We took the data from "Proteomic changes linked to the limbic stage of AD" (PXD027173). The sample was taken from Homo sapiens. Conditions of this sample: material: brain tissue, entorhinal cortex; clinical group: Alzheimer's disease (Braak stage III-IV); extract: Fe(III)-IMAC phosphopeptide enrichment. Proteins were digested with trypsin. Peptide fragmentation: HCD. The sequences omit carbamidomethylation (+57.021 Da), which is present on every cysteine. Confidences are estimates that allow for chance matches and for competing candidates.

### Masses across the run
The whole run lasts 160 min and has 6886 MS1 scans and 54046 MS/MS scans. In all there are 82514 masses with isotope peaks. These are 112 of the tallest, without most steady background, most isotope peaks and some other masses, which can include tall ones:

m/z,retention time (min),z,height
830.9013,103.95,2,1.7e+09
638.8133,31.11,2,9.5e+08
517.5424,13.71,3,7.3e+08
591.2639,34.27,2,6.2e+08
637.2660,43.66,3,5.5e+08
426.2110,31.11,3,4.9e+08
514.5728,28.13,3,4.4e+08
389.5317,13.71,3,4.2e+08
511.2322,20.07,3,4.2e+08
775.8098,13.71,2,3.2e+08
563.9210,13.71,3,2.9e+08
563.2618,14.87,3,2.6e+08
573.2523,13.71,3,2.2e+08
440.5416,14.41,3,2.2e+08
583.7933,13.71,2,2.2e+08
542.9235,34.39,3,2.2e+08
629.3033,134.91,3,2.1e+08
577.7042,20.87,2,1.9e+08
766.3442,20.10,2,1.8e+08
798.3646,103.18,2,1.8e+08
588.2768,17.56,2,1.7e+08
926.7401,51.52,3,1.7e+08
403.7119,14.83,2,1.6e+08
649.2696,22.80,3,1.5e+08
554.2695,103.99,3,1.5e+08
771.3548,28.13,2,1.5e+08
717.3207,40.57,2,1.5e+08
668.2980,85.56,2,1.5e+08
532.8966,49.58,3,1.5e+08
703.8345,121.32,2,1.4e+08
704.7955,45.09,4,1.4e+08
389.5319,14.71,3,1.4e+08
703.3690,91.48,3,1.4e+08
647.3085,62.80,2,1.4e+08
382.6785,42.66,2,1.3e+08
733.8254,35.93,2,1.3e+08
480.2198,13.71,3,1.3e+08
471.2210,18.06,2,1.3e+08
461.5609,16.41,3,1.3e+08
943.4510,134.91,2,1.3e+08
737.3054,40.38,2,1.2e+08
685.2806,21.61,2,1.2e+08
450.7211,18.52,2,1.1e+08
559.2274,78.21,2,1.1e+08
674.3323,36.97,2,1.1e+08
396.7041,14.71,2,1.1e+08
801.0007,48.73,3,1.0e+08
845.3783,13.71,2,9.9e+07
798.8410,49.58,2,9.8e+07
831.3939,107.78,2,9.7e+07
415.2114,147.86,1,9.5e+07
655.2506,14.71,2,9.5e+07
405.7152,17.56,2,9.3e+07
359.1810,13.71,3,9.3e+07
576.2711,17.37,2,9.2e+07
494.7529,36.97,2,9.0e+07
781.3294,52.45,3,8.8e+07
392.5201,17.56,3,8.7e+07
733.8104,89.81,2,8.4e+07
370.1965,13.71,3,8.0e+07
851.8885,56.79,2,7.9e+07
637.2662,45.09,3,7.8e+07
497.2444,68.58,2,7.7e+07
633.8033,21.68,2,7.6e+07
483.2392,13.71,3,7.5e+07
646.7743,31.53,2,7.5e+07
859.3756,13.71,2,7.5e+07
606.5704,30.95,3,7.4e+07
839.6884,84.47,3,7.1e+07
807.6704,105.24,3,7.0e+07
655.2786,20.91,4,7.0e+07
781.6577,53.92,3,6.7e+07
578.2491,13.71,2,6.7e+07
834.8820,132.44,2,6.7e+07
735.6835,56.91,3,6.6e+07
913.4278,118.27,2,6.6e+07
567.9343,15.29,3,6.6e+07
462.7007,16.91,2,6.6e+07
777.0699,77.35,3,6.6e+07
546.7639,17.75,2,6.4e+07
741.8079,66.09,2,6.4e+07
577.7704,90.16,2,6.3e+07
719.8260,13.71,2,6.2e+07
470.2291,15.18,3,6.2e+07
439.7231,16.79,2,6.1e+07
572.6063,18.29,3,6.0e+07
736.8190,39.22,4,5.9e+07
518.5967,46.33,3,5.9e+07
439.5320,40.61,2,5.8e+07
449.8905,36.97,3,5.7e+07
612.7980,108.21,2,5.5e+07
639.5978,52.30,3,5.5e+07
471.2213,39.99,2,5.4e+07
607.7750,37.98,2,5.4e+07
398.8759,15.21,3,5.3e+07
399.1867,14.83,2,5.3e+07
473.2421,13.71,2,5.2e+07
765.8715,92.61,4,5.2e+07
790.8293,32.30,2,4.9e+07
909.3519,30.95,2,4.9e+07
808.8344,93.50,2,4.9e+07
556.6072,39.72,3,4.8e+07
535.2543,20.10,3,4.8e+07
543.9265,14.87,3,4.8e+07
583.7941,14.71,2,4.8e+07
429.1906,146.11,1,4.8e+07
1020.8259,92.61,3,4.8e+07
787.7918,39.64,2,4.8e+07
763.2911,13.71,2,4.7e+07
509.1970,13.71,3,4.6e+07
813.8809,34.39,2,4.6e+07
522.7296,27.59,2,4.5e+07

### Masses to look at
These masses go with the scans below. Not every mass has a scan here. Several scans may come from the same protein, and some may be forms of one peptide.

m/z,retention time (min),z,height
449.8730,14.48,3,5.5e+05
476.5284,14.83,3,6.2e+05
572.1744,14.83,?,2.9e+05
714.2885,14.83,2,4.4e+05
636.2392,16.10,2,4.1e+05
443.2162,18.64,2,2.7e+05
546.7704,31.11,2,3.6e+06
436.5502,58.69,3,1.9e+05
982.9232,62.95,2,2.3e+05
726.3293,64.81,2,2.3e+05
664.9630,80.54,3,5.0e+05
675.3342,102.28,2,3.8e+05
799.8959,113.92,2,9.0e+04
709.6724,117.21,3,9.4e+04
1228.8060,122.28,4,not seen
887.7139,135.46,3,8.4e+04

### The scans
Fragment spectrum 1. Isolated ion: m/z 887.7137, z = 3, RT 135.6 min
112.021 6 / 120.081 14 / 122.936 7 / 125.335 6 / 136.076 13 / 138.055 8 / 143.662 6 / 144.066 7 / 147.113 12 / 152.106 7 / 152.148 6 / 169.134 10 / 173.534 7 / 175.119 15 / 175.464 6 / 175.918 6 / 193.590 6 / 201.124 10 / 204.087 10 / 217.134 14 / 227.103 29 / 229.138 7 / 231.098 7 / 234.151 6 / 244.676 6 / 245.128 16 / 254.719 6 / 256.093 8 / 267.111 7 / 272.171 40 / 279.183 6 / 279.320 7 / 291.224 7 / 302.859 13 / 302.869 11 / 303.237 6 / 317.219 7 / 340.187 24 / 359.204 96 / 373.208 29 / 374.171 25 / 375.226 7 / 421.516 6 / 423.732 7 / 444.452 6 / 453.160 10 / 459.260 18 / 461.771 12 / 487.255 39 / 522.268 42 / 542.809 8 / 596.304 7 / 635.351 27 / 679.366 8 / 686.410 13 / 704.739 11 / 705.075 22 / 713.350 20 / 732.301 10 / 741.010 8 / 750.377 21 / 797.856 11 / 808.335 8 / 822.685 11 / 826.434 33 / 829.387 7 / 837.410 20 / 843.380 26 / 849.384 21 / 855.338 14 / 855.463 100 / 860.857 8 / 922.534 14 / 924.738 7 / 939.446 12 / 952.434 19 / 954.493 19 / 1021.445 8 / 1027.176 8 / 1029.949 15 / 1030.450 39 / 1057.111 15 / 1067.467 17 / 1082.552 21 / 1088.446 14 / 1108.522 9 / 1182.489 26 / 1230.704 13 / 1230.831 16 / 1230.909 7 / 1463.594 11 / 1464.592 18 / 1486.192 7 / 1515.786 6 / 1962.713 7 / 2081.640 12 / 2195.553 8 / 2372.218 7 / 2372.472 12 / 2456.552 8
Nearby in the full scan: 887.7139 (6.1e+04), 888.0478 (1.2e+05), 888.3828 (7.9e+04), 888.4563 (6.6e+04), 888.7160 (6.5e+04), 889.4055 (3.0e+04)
Assignment: FPELPEIQQTS[Phospho]EDDDSDLYSPR, probability 75%; alternatively FPELPEIQQT[Phospho]SEDDDSDLYSPR, probability 25%
The fragments leave the site open.
Source protein: Isoform 5 of Sorbin and SH3 domain-containing protein 1 (SORBS1, Q9BX66-5)
Ion assignments (top candidate): 120.081 = immonium F, 136.076 = immonium Y, 175.119 = y(1), 217.134 = a(2), 245.128 = b(2), 272.171 = y(2), 340.187 = int PEL, 359.204 = y(3), 374.171 = b(3), 459.260 = a(4), 487.255 = b(4), 522.268 = y(4), 596.304 = int PEIQQ, 635.351 = y(5), 679.366 = int PELPEI, 713.350 = b(6), 750.377 = y(6), 826.434 = b(7), 837.410 = y(7), 952.434 = y(8), 954.493 = b(8), 1067.467 = y(9), 1082.552 = b(9), 1182.489 = y(10)

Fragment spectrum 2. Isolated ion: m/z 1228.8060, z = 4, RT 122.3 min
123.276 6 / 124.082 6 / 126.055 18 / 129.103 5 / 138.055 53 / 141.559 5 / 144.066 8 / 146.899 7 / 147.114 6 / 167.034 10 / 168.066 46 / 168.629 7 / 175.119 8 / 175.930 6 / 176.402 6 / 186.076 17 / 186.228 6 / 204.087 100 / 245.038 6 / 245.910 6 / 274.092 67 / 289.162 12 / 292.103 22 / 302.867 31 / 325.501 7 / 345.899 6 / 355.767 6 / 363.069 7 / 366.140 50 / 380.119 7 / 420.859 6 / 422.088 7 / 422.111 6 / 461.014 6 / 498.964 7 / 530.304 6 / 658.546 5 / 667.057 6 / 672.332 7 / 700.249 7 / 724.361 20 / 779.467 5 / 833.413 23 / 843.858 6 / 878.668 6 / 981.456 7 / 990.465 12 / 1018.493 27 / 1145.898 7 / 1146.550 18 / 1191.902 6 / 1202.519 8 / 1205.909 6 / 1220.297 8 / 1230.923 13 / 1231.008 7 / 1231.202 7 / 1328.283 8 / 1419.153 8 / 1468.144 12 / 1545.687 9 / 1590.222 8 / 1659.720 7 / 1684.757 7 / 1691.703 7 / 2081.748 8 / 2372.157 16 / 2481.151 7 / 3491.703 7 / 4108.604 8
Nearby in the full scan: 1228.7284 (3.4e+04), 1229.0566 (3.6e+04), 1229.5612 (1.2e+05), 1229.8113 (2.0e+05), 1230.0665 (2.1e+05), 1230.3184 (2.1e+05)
Assignment: not identified

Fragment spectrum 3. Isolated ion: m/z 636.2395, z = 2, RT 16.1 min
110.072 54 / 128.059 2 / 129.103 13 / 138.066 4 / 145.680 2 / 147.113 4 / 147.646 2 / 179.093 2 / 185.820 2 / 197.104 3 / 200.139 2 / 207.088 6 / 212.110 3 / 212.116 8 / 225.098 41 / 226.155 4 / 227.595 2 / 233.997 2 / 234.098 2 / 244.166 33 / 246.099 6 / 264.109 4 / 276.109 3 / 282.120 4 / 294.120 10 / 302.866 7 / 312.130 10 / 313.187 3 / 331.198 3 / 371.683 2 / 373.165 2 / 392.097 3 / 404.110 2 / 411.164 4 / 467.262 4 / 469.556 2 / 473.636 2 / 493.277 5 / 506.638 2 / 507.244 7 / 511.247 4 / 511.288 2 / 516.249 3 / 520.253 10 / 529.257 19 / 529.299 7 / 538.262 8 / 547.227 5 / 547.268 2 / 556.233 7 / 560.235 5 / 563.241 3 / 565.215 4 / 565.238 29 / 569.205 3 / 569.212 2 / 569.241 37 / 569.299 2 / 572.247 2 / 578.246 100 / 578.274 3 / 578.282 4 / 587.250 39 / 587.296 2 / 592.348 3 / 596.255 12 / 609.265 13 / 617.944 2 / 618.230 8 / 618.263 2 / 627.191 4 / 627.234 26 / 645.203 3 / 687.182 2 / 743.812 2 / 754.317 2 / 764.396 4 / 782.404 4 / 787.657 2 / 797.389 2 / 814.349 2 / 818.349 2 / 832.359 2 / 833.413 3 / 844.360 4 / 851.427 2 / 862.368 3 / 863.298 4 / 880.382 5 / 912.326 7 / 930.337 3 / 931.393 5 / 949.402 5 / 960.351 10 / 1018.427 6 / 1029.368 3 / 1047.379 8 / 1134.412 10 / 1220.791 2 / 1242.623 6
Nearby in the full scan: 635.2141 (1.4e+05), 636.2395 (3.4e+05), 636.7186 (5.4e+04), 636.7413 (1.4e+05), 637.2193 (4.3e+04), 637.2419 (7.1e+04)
Assignment: HSSPSS[Phospho]PTS[Phospho]PK, probability 50%; alternatively HSS[Phospho]PSSPTS[Phospho]PK, probability 30%; alternatively HSSPS[Phospho]SPTS[Phospho]PK, probability 10%
The fragments leave the site open.
Source protein: Cyclin-dependent kinase 14 (CDK14, O94921)
Ion assignments (top candidate): 110.072 = immonium H, 129.103 = y(1)-18, 147.113 = y(1), 197.104 = a(2), 207.088 = b(2)-18, 225.098 = b(2), 226.155 = y(2)-18, 244.166 = y(2), 294.120 = b(3)-18, 312.130 = b(3), 313.187 = y(3)-98, 411.164 = y(3), 511.288 = y(5)-98, 565.238 = b(6)-98, 587.250 = precursor-98(2+), 609.265 = y(5), 627.234 = precursor-18(2+), 645.203 = b(6)-18, 862.368 = y(8)-98, 863.298 = y(7), 930.337 = b(9)-98, 949.402 = y(9)-98, 960.351 = y(8), 1029.368 = y(9)-18, 1047.379 = y(9), 1134.412 = y(10)

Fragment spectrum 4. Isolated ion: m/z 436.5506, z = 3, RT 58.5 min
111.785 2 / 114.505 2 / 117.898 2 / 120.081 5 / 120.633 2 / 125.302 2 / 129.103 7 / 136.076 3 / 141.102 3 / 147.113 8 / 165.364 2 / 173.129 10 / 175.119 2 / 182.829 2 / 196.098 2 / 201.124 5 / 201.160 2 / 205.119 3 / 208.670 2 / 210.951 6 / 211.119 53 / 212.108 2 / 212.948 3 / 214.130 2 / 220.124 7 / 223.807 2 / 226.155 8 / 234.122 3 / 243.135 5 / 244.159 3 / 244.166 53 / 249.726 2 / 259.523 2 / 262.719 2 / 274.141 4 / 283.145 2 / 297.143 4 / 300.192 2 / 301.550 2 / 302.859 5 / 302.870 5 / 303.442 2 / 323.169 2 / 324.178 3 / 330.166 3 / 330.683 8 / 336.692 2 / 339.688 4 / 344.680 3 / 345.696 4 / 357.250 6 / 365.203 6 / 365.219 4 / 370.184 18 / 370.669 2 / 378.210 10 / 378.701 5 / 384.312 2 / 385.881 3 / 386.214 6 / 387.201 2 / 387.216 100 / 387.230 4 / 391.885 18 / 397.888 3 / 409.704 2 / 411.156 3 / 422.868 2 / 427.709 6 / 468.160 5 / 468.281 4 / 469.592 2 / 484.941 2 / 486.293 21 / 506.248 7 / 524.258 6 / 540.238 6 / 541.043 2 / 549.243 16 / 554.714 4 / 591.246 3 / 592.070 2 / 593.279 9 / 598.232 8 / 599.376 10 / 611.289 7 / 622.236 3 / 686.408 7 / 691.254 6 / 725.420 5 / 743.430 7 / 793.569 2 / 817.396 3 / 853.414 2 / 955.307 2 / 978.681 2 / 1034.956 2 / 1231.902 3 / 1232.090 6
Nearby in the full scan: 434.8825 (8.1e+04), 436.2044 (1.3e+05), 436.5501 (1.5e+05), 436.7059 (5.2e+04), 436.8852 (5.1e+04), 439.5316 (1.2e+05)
Assignment: RGSS[Phospho]PGSLEIPK, probability 65%; alternatively RGS[Phospho]SPGSLEIPK, probability 35%
The fragments leave the site open.
Source protein: Isoform 3 of Ral GTPase-activating protein subunit alpha-1 (RALGAPA1, Q6GYQ0-3) (or a close relative)
Ion assignments (top candidate): 129.103 = y(1)-18, 147.113 = y(1), 214.130 = b(2), 226.155 = y(2)-18, 234.122 = b(5)-98(2+), 244.166 = y(2), 300.192 = y(5)(2+), 330.166 = int SLE, 357.250 = y(3), 370.184 = b(4)-98, 468.160 = b(4), 468.281 = y(4)-18, 486.293 = y(4), 524.258 = b(6)-98, 599.376 = y(5), 611.289 = b(7)-98, 622.236 = b(6), 686.408 = y(6), 691.254 = b(7)-18, 725.420 = y(7)-18, 743.430 = y(7), 853.414 = b(9)-98

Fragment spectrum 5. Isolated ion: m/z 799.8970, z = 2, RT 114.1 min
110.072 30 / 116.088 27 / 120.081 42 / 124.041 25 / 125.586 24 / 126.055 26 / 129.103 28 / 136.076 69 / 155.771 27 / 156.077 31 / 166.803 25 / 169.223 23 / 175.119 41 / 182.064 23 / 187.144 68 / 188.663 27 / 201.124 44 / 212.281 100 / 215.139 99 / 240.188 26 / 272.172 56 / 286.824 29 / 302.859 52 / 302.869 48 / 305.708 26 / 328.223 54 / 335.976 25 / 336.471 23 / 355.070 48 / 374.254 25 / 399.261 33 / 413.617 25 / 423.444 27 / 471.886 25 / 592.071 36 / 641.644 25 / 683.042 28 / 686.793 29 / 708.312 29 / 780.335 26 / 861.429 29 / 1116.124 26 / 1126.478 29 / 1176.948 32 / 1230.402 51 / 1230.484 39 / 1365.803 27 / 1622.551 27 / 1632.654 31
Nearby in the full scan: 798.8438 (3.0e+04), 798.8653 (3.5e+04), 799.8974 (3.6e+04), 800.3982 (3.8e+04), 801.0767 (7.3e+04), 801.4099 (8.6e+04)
Assignment: TILALEYSS[Phospho]PATPR, probability 60%; alternatively TILALEYSSPAT[Phospho]PR, probability 15%; alternatively TILALEYS[Phospho]SPATPR, probability 5%
The fragments leave the site open.
Source protein: XK-related protein 7 (XKR7, Q5GH72)
Ion assignments (top candidate): 136.076 = immonium Y, 175.119 = y(1), 187.144 = a(2), 215.139 = b(2), 272.172 = y(2), 328.223 = b(3), 399.261 = b(4), 708.312 = y(6)

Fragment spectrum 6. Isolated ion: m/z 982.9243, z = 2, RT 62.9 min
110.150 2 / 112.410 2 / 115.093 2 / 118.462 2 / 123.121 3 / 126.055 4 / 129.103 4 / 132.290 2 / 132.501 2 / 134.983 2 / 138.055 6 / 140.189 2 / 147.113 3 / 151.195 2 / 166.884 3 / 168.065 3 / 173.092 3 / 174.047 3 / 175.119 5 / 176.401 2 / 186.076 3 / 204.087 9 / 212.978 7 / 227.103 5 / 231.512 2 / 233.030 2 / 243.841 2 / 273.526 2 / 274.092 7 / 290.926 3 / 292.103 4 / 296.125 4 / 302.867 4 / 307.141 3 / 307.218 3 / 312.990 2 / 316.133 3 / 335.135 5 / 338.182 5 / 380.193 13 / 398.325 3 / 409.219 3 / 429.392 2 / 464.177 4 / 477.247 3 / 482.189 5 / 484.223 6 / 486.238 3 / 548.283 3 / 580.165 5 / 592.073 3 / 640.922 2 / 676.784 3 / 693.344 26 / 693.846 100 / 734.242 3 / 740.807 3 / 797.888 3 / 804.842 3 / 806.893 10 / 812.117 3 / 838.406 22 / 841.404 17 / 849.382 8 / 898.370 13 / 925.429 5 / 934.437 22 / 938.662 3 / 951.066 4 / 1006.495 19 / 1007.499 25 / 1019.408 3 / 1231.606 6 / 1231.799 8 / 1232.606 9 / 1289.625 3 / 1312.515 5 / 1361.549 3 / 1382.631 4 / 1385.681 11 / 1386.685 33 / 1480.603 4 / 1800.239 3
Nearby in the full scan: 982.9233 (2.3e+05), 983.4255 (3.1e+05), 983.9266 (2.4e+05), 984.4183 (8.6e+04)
Assignment: EGS[Phospho]PEPGPQPAPSSASAYR, probability 90%
Source protein: XK-related protein 7 (XKR7, Q5GH72)
Ion assignments: 175.119 = y(1), 338.182 = y(2), 409.219 = y(3), 482.189 = b(5)-98, 580.165 = b(5), 693.344 = y(14)(2+), 734.242 = b(7), 838.406 = y(8), 1006.495 = y(10), 1231.606 = y(12), 1232.606 = y(12)+i, 1385.681 = y(14)

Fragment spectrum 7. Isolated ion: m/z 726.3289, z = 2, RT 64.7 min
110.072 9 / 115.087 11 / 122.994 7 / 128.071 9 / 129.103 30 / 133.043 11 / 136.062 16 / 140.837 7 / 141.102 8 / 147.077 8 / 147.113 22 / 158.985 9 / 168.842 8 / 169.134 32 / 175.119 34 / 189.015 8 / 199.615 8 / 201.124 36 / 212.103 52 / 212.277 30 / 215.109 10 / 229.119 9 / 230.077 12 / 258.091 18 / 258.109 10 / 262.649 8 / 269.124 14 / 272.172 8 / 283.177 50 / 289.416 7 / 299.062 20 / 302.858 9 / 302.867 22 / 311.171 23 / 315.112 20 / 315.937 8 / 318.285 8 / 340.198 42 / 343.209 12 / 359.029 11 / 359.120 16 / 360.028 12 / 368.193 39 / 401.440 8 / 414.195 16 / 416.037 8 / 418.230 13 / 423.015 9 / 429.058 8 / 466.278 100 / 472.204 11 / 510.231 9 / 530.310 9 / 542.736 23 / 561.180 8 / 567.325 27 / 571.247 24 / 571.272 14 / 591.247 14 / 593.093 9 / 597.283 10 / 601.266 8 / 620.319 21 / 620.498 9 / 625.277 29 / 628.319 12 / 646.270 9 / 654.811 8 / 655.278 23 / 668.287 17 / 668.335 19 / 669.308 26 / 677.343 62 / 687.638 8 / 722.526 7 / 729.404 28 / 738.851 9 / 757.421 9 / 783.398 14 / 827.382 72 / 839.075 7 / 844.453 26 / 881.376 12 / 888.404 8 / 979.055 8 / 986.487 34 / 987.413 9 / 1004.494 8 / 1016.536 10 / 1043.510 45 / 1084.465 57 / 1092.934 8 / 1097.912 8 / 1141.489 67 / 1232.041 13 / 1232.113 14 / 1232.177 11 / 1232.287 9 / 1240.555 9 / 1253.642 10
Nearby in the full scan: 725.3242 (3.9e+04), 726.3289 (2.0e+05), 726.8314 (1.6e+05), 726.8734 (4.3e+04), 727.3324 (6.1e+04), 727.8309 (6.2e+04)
Assignment: GGPVGPCPPS[Phospho]PPPR, probability 99%
Source protein: Isoform 2 of Voltage-dependent calcium channel beta subunit-associated regulatory protein (CBARP, Q8N350-4)
Ion assignments: 133.043 = immonium C(cam), 175.119 = y(1), 212.103 = b(3), 258.091 = int PC, 272.172 = y(2), 283.177 = a(4), 311.171 = b(4), 315.112 = int GPC, 340.198 = a(5), 368.193 = b(5), 414.195 = y(7)(2+), 466.278 = y(4), 542.736 = y(9)(2+), 571.247 = y(10)(2+), 597.283 = a(7), 620.319 = y(12)-98(2+), 625.277 = b(7), 669.308 = y(12)(2+), 677.343 = precursor-98(2+), 729.404 = y(7)-98, 827.382 = y(7), 888.404 = b(10)-98, 986.487 = y(9)-98, 987.413 = y(8), 1043.510 = y(10)-98, 1084.465 = y(9), 1141.489 = y(10), 1240.555 = y(11)

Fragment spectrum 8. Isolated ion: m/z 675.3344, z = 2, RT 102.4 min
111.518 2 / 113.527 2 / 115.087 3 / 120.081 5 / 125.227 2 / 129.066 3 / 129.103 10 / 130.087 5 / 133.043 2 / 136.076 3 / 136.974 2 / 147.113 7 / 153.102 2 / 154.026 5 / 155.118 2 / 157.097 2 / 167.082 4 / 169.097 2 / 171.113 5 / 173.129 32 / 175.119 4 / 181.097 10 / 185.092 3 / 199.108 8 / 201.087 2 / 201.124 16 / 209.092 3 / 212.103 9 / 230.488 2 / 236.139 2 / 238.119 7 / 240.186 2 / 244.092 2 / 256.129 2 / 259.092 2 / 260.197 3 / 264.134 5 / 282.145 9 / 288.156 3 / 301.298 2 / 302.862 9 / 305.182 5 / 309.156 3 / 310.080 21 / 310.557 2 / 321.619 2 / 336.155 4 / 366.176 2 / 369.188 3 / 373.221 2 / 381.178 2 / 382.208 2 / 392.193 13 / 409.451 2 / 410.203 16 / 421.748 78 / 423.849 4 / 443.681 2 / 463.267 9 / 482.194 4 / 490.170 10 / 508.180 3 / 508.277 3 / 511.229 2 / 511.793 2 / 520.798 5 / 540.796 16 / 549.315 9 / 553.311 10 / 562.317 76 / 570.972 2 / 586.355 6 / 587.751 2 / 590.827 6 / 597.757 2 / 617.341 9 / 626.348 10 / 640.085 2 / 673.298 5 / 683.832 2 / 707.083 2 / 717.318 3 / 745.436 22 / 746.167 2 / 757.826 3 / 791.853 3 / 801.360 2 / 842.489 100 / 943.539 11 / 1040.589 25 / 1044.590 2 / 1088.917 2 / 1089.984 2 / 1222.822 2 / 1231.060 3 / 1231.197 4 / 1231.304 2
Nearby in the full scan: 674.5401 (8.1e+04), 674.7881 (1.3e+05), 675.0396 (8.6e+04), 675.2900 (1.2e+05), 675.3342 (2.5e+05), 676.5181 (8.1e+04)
Assignment: AGT[Phospho]PTPPVFQVR, probability 99%
Source protein: XK-related protein 7 (XKR7, Q5GH72)
Ion assignments: 120.081 = immonium F, 129.066 = b(2), 171.113 = int PT-28, 175.119 = y(1), 181.097 = int PT-18, 199.108 = int PT, 212.103 = b(3)-98, 309.156 = b(4)-98, 310.080 = b(3), 373.221 = y(6)(2+), 410.203 = b(5)-98, 421.748 = y(7)(2+), 463.267 = y(8)-18(2+), 490.170 = b(5)-18, 508.180 = b(5), 511.793 = y(9)-18(2+), 520.798 = y(9)(2+), 549.315 = y(4), 562.317 = y(10)-98(2+), 590.827 = y(11)-98(2+), 626.348 = precursor-98(2+), 745.436 = y(6), 801.360 = b(8), 842.489 = y(7), 943.539 = y(8), 1040.589 = y(9)

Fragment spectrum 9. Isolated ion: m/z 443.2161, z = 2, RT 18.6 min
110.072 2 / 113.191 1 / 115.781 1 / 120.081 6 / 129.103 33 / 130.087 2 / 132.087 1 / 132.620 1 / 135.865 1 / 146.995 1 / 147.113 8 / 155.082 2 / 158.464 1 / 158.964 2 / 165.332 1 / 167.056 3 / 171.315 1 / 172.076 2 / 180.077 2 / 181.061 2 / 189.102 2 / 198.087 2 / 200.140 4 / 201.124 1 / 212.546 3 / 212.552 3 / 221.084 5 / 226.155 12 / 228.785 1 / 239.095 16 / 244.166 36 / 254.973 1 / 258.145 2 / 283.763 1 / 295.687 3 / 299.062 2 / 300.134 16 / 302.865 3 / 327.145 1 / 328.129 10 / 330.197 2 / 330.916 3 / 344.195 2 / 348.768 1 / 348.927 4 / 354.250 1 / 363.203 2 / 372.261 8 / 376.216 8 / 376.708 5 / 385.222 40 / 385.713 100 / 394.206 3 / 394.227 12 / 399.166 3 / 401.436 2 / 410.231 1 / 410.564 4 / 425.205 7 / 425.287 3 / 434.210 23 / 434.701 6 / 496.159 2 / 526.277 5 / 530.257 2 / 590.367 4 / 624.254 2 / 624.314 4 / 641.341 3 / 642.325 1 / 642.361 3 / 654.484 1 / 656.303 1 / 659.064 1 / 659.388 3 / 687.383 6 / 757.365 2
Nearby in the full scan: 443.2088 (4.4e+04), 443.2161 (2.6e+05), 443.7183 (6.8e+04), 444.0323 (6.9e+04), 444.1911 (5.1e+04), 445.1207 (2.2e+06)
Assignment: QS[Phospho]FAKPK, probability 99%
Source protein: Twinfilin-1 (TWF1, Q12792)
Ion assignments: 120.081 = immonium F, 129.103 = y(1)-18, 130.087 = y(1)-17, 147.113 = y(1), 198.087 = b(2)-98, 226.155 = y(2)-18, 244.166 = y(2), 295.687 = y(5)(2+), 330.197 = y(6)-98(2+), 354.250 = y(3)-18, 372.261 = y(3), 394.227 = precursor-98(2+), 425.287 = y(4)-18, 434.210 = precursor-18(2+), 434.701 = precursor-17(2+), 496.159 = b(4)-18, 590.367 = y(5), 624.254 = b(5)-18, 641.341 = b(6)-98, 659.388 = y(6)-98, 757.365 = y(6)

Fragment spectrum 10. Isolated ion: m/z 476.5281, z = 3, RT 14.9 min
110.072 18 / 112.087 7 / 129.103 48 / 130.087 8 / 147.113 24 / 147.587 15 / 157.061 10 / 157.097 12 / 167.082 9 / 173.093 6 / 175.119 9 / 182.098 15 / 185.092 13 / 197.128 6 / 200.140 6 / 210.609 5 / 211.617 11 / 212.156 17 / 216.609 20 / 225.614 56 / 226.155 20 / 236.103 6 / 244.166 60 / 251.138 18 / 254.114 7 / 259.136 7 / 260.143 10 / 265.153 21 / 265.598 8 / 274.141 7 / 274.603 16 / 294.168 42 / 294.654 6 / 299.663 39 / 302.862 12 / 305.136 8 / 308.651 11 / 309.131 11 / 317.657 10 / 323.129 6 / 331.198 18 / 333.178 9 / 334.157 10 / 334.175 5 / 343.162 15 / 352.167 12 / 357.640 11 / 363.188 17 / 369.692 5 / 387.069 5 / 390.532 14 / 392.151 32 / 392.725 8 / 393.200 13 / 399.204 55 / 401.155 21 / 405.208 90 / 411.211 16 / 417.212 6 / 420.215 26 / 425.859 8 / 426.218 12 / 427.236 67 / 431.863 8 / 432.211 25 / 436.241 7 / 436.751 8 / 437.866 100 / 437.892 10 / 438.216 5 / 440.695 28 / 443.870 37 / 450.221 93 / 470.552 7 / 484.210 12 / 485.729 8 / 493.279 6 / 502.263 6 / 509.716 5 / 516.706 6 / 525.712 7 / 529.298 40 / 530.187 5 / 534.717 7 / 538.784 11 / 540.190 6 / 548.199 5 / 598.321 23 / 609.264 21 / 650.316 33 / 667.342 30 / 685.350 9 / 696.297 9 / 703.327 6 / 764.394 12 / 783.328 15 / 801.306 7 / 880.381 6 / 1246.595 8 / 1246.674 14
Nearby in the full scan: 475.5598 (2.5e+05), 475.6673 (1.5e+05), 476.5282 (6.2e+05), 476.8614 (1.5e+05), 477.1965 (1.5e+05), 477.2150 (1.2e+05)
Assignment: RHS[Phospho]SPSS[Phospho]PTSPK, probability 90%; alternatively RHSS[Phospho]PSS[Phospho]PTSPK, probability 5%
The fragments leave the site open.
Source protein: Cyclin-dependent kinase 14 (CDK14, O94921)
Ion assignments (top candidate): 110.072 = immonium H, 112.087 = immonium R-17, 129.103 = y(1)-18, 130.087 = y(1)-17, 147.113 = y(1), 147.587 = b(2)(2+), 157.097 = y(3)-18(2+), 167.082 = int SP-18, 182.098 = b(3)-98(2+), 185.092 = int SP, 225.614 = b(4)-98(2+), 226.155 = y(2)-18, 244.166 = y(2), 265.153 = y(5)(2+), 265.598 = b(4)-18(2+), 274.141 = b(5)-98(2+), 274.603 = b(4)(2+), 294.168 = b(2), 299.663 = y(6)-98(2+), 317.657 = b(6)-98(2+), 323.129 = b(5)(2+), 331.198 = y(3), 357.640 = b(6)-18(2+), 363.188 = b(3)-98, 401.155 = b(7)-98(2+), 440.695 = y(8)(2+), 443.870 = precursor-98(3+), 450.221 = b(4)-98, 484.210 = y(9)(2+), 529.298 = y(5), 530.187 = b(4)-18, 540.190 = b(9)-18(2+), 548.199 = b(4), 598.321 = y(6)-98, 685.350 = y(7)-98, 696.297 = y(6), 783.328 = y(7), 801.306 = b(7)-98, 880.381 = y(8)

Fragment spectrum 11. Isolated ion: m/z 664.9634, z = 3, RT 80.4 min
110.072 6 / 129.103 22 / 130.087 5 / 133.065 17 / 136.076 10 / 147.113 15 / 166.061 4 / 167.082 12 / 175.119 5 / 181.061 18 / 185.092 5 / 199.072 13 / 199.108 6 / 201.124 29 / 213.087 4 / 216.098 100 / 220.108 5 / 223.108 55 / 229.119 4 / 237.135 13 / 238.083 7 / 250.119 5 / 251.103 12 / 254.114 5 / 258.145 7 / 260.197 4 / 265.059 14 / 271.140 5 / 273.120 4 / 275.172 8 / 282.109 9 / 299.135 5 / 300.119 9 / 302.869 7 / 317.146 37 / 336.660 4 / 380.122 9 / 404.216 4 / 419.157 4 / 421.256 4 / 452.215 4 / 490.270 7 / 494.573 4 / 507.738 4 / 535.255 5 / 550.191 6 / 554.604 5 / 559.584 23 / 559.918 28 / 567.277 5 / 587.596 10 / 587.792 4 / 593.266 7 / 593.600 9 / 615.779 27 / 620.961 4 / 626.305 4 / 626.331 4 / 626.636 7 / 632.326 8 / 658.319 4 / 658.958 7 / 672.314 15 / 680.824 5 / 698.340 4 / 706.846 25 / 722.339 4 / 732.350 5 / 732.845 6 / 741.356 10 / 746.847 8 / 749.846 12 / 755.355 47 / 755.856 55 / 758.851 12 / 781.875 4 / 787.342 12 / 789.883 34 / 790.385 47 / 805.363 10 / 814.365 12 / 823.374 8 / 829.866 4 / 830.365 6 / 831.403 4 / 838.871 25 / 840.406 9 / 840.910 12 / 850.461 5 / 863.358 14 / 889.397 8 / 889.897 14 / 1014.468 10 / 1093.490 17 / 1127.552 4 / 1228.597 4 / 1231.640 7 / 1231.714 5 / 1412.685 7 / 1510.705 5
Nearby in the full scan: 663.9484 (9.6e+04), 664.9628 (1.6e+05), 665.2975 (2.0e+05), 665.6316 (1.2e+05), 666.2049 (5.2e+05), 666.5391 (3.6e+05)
Assignment: SQTPS[Phospho]PSTLNIDHMEQK, probability 99%
Source protein: Isoform 3 of Ral GTPase-activating protein subunit alpha-1 (RALGAPA1, Q6GYQ0-3) (or a close relative)
Ion assignments: 110.072 = immonium H, 129.103 = y(1)-18, 130.087 = y(1)-17, 147.113 = y(1), 199.072 = b(2)-17, 216.098 = b(2), 258.145 = y(2)-17, 275.172 = y(2), 299.135 = b(3)-18, 300.119 = b(3)-17, 317.146 = b(3), 336.660 = y(5)(2+), 404.216 = y(3), 507.738 = y(8)(2+), 535.255 = y(4), 550.191 = int PS[Phospho]PST, 559.584 = y(14)(3+), 559.918 = y(14)(3+)+i, 593.266 = y(15)(3+), 593.600 = y(15)(3+)+i, 658.319 = y(11)(2+), 658.958 = precursor-18(3+), 672.314 = y(5), 680.824 = b(13)-98(2+), 706.846 = y(12)(2+), 741.356 = y(13)-98(2+), 787.342 = y(6), 789.883 = y(14)-98(2+), 790.385 = y(14)-98(2+)+i, 829.866 = y(14)-18(2+), 830.365 = y(14)-17(2+), 838.871 = y(14)(2+), 840.406 = y(15)-98(2+), 840.910 = y(15)-98(2+)+i, 889.397 = y(15)(2+), 889.897 = y(15)(2+)+i, 1014.468 = y(8), 1127.552 = y(9), 1228.597 = y(10), 1412.685 = y(12)

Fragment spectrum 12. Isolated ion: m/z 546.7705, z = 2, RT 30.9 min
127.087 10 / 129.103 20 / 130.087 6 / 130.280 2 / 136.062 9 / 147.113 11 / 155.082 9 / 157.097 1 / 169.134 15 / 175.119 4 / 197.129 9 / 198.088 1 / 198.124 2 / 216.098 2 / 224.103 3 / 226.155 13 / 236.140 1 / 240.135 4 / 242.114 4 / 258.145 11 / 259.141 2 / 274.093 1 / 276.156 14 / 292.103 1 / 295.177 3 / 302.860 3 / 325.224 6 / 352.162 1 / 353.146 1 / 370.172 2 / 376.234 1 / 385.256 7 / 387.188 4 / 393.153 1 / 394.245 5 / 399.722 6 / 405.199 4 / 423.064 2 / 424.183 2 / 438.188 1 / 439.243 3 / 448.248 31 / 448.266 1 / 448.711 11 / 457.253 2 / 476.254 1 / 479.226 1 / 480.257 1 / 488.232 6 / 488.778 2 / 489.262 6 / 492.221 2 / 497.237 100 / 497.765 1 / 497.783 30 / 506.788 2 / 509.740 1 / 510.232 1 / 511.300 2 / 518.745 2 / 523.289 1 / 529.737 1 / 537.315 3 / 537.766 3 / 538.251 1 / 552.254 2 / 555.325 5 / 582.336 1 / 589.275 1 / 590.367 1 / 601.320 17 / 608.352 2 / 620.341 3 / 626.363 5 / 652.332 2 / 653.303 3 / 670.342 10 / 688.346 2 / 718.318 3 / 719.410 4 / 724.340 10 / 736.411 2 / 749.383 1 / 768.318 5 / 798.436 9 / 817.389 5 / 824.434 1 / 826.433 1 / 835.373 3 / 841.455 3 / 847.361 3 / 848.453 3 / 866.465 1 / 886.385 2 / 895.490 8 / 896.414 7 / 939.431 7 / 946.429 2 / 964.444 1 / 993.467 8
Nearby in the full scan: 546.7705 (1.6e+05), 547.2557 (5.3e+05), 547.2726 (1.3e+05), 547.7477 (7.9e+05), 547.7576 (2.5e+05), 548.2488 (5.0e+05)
Assignment: AQSGPYNVEK, probability 90%
Source protein: Zinc finger protein 287 (ZNF287, Q9HBT7)
Ion assignments: 129.103 = y(1)-18, 130.087 = y(1)-17, 147.113 = y(1), 258.145 = y(2)-18, 259.141 = a(3), 276.156 = y(2), 424.183 = b(5)-17, 537.766 = precursor-18(2+), 652.332 = y(5), 718.318 = b(7), 749.383 = y(6), 817.389 = b(8), 946.429 = b(9)

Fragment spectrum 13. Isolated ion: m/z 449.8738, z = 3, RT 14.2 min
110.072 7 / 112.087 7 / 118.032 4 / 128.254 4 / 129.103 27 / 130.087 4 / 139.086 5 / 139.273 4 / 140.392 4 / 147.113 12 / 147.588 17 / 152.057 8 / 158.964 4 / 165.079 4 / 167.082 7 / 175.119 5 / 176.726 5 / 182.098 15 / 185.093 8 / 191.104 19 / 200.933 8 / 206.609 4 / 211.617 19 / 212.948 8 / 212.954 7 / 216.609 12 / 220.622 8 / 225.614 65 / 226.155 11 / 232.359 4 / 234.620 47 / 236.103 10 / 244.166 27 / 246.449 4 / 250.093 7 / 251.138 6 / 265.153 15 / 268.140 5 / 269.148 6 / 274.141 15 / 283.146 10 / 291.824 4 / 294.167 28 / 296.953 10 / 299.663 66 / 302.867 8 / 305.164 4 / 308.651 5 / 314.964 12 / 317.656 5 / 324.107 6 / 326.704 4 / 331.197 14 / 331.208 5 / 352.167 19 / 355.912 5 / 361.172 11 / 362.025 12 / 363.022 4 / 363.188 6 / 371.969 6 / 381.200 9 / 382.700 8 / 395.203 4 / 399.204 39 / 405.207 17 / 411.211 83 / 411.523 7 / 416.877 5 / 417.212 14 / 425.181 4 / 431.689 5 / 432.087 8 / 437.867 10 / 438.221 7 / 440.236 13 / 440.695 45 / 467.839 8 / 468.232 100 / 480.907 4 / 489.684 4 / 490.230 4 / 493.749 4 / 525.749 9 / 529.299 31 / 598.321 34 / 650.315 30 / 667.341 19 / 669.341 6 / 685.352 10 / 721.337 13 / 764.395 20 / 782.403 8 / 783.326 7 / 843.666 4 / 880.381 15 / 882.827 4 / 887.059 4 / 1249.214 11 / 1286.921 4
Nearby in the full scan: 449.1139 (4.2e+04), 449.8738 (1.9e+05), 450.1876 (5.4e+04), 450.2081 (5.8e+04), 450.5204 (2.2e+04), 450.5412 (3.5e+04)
Relative to scan 10, the neutral mass is about 79.96 Da lighter. The peaks in common include that scan's y(1), y(2), y(3), y(5), y(5)(2+), y(7), y(8) and y(8)(2+). Moved by the same mass, divided by the ion's charge: that scan's b(4) to 468.232, b(4)(2+) to 234.620, b(5)(2+) to 283.146.
Assignment: RHSSPSS[Phospho]PTSPK, probability 80%; alternatively RHSSPS[Phospho]SPTSPK, probability 20%
The fragments leave the site open.
Source protein: Cyclin-dependent kinase 14 (CDK14, O94921)
Ion assignments (top candidate): 110.072 = immonium H, 112.087 = immonium R-17, 129.103 = y(1)-18, 130.087 = y(1)-17, 147.113 = y(1), 147.588 = b(2)(2+), 167.082 = int SP-18, 182.098 = b(3)-18(2+), 185.093 = int SP, 191.104 = b(3)(2+), 225.614 = b(4)-18(2+), 226.155 = y(2)-18, 234.620 = b(4)(2+), 244.166 = y(2), 265.153 = y(5)(2+), 274.141 = b(5)-18(2+), 283.146 = b(5)(2+), 294.167 = b(2), 299.663 = y(6)-98(2+), 317.656 = b(6)-18(2+), 331.197 = y(3), 361.172 = b(7)-98(2+), 363.188 = b(3)-18, 381.200 = b(3), 417.212 = precursor-98(3+), 431.689 = y(8)-18(2+), 440.236 = a(4), 440.695 = y(8)(2+), 468.232 = b(4), 529.299 = y(5), 598.321 = y(6)-98, 685.352 = y(7)-98, 721.337 = b(7)-98, 782.403 = y(8)-98, 783.326 = y(7), 880.381 = y(8)

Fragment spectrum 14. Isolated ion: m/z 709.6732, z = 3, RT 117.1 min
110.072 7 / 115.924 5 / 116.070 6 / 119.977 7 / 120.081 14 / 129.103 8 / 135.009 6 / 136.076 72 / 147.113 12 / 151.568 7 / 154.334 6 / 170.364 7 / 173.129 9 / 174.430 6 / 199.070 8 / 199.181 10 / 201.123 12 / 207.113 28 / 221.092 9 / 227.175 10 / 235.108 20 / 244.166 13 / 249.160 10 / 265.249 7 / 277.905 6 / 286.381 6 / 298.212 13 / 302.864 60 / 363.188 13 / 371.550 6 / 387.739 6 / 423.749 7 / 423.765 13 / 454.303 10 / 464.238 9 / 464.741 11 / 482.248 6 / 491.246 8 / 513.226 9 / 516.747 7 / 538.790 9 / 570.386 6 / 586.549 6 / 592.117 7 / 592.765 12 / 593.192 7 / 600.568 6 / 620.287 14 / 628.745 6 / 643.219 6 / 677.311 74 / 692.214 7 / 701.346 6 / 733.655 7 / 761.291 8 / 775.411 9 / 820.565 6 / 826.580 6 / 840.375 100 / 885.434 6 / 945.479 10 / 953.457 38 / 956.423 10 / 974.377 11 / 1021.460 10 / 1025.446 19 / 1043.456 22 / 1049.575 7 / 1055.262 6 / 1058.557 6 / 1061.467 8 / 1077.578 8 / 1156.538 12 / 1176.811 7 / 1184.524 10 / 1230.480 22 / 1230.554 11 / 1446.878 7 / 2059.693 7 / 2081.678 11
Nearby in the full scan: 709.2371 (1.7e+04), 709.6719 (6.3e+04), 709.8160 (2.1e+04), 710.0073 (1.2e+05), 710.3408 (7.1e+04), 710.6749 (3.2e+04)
Assignment: LIHNDS[Phospho]LTSLIYGEQSEK, probability 95%
Source protein: Osmosensitive cation channel TMEM63C (TMEM63C, Q9P1W3)
Ion assignments: 110.072 = immonium H, 129.103 = y(1)-18, 136.076 = immonium Y, 147.113 = y(1), 173.129 = int SL-28, 199.181 = a(2), 201.123 = int SL, 221.092 = int YG, 227.175 = b(2), 363.188 = y(3), 482.248 = b(9)-98(2+), 491.246 = y(4), 538.790 = b(10)-98(2+), 620.287 = y(5), 677.311 = y(6), 775.411 = b(7)-98, 840.375 = y(7), 953.457 = y(8), 956.423 = b(8)-18, 1043.456 = b(9)-18, 1061.467 = b(9), 1156.538 = b(10)-18

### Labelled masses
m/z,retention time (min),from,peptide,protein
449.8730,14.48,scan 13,RHSSPSS[Phospho]PTSPK (site uncertain),CDK14
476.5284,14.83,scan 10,RHS[Phospho]SPSS[Phospho]PTSPK (site uncertain),CDK14
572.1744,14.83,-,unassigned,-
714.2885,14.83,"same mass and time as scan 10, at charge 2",RHS[Phospho]SPSS[Phospho]PTSPK (site uncertain),CDK14
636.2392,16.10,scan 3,HSSPSS[Phospho]PTS[Phospho]PK (site uncertain),CDK14
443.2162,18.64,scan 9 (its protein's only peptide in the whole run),QS[Phospho]FAKPK,TWF1 (rests on one peptide)
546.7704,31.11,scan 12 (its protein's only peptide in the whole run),AQSGPYNVEK,ZNF287 (rests on one peptide)
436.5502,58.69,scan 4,RGSS[Phospho]PGSLEIPK (site uncertain),RALGAPA1 (or a close relative)
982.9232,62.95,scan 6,EGS[Phospho]PEPGPQPAPSSASAYR,XKR7
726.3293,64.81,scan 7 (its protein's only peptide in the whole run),GGPVGPCPPS[Phospho]PPPR,CBARP (rests on one peptide)
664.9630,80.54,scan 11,SQTPS[Phospho]PSTLNIDHMEQK,RALGAPA1 (or a close relative)
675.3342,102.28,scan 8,AGT[Phospho]PTPPVFQVR,XKR7
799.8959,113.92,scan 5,TILALEYSS[Phospho]PATPR (site uncertain),XKR7
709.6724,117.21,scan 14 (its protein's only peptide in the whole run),LIHNDS[Phospho]LTSLIYGEQSEK,TMEM63C (rests on one peptide)
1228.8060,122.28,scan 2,unassigned,-
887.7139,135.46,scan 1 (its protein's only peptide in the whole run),FPELPEIQQTS[Phospho]EDDDSDLYSPR (site uncertain),SORBS1 (rests on one peptide)

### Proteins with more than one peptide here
- Scans 3, 10 and 13: 2 peptides of Cyclin-dependent kinase 14 (CDK14, O94921). These scans cover residues 117-128 of its 469 residues.
- Scans 4 and 11: 2 peptides of Isoform 3 of Ral GTPase-activating protein subunit alpha-1 (RALGAPA1, Q6GYQ0-3). These scans cover residues 905-916 and 1047-1063 of its 1104 residues. Each could also come from a close relative.
- Scans 5, 6 and 8: 3 peptides of XK-related protein 7 (XKR7, Q5GH72). These scans cover residues 152-170, 493-504 and 547-560 of its 579 residues.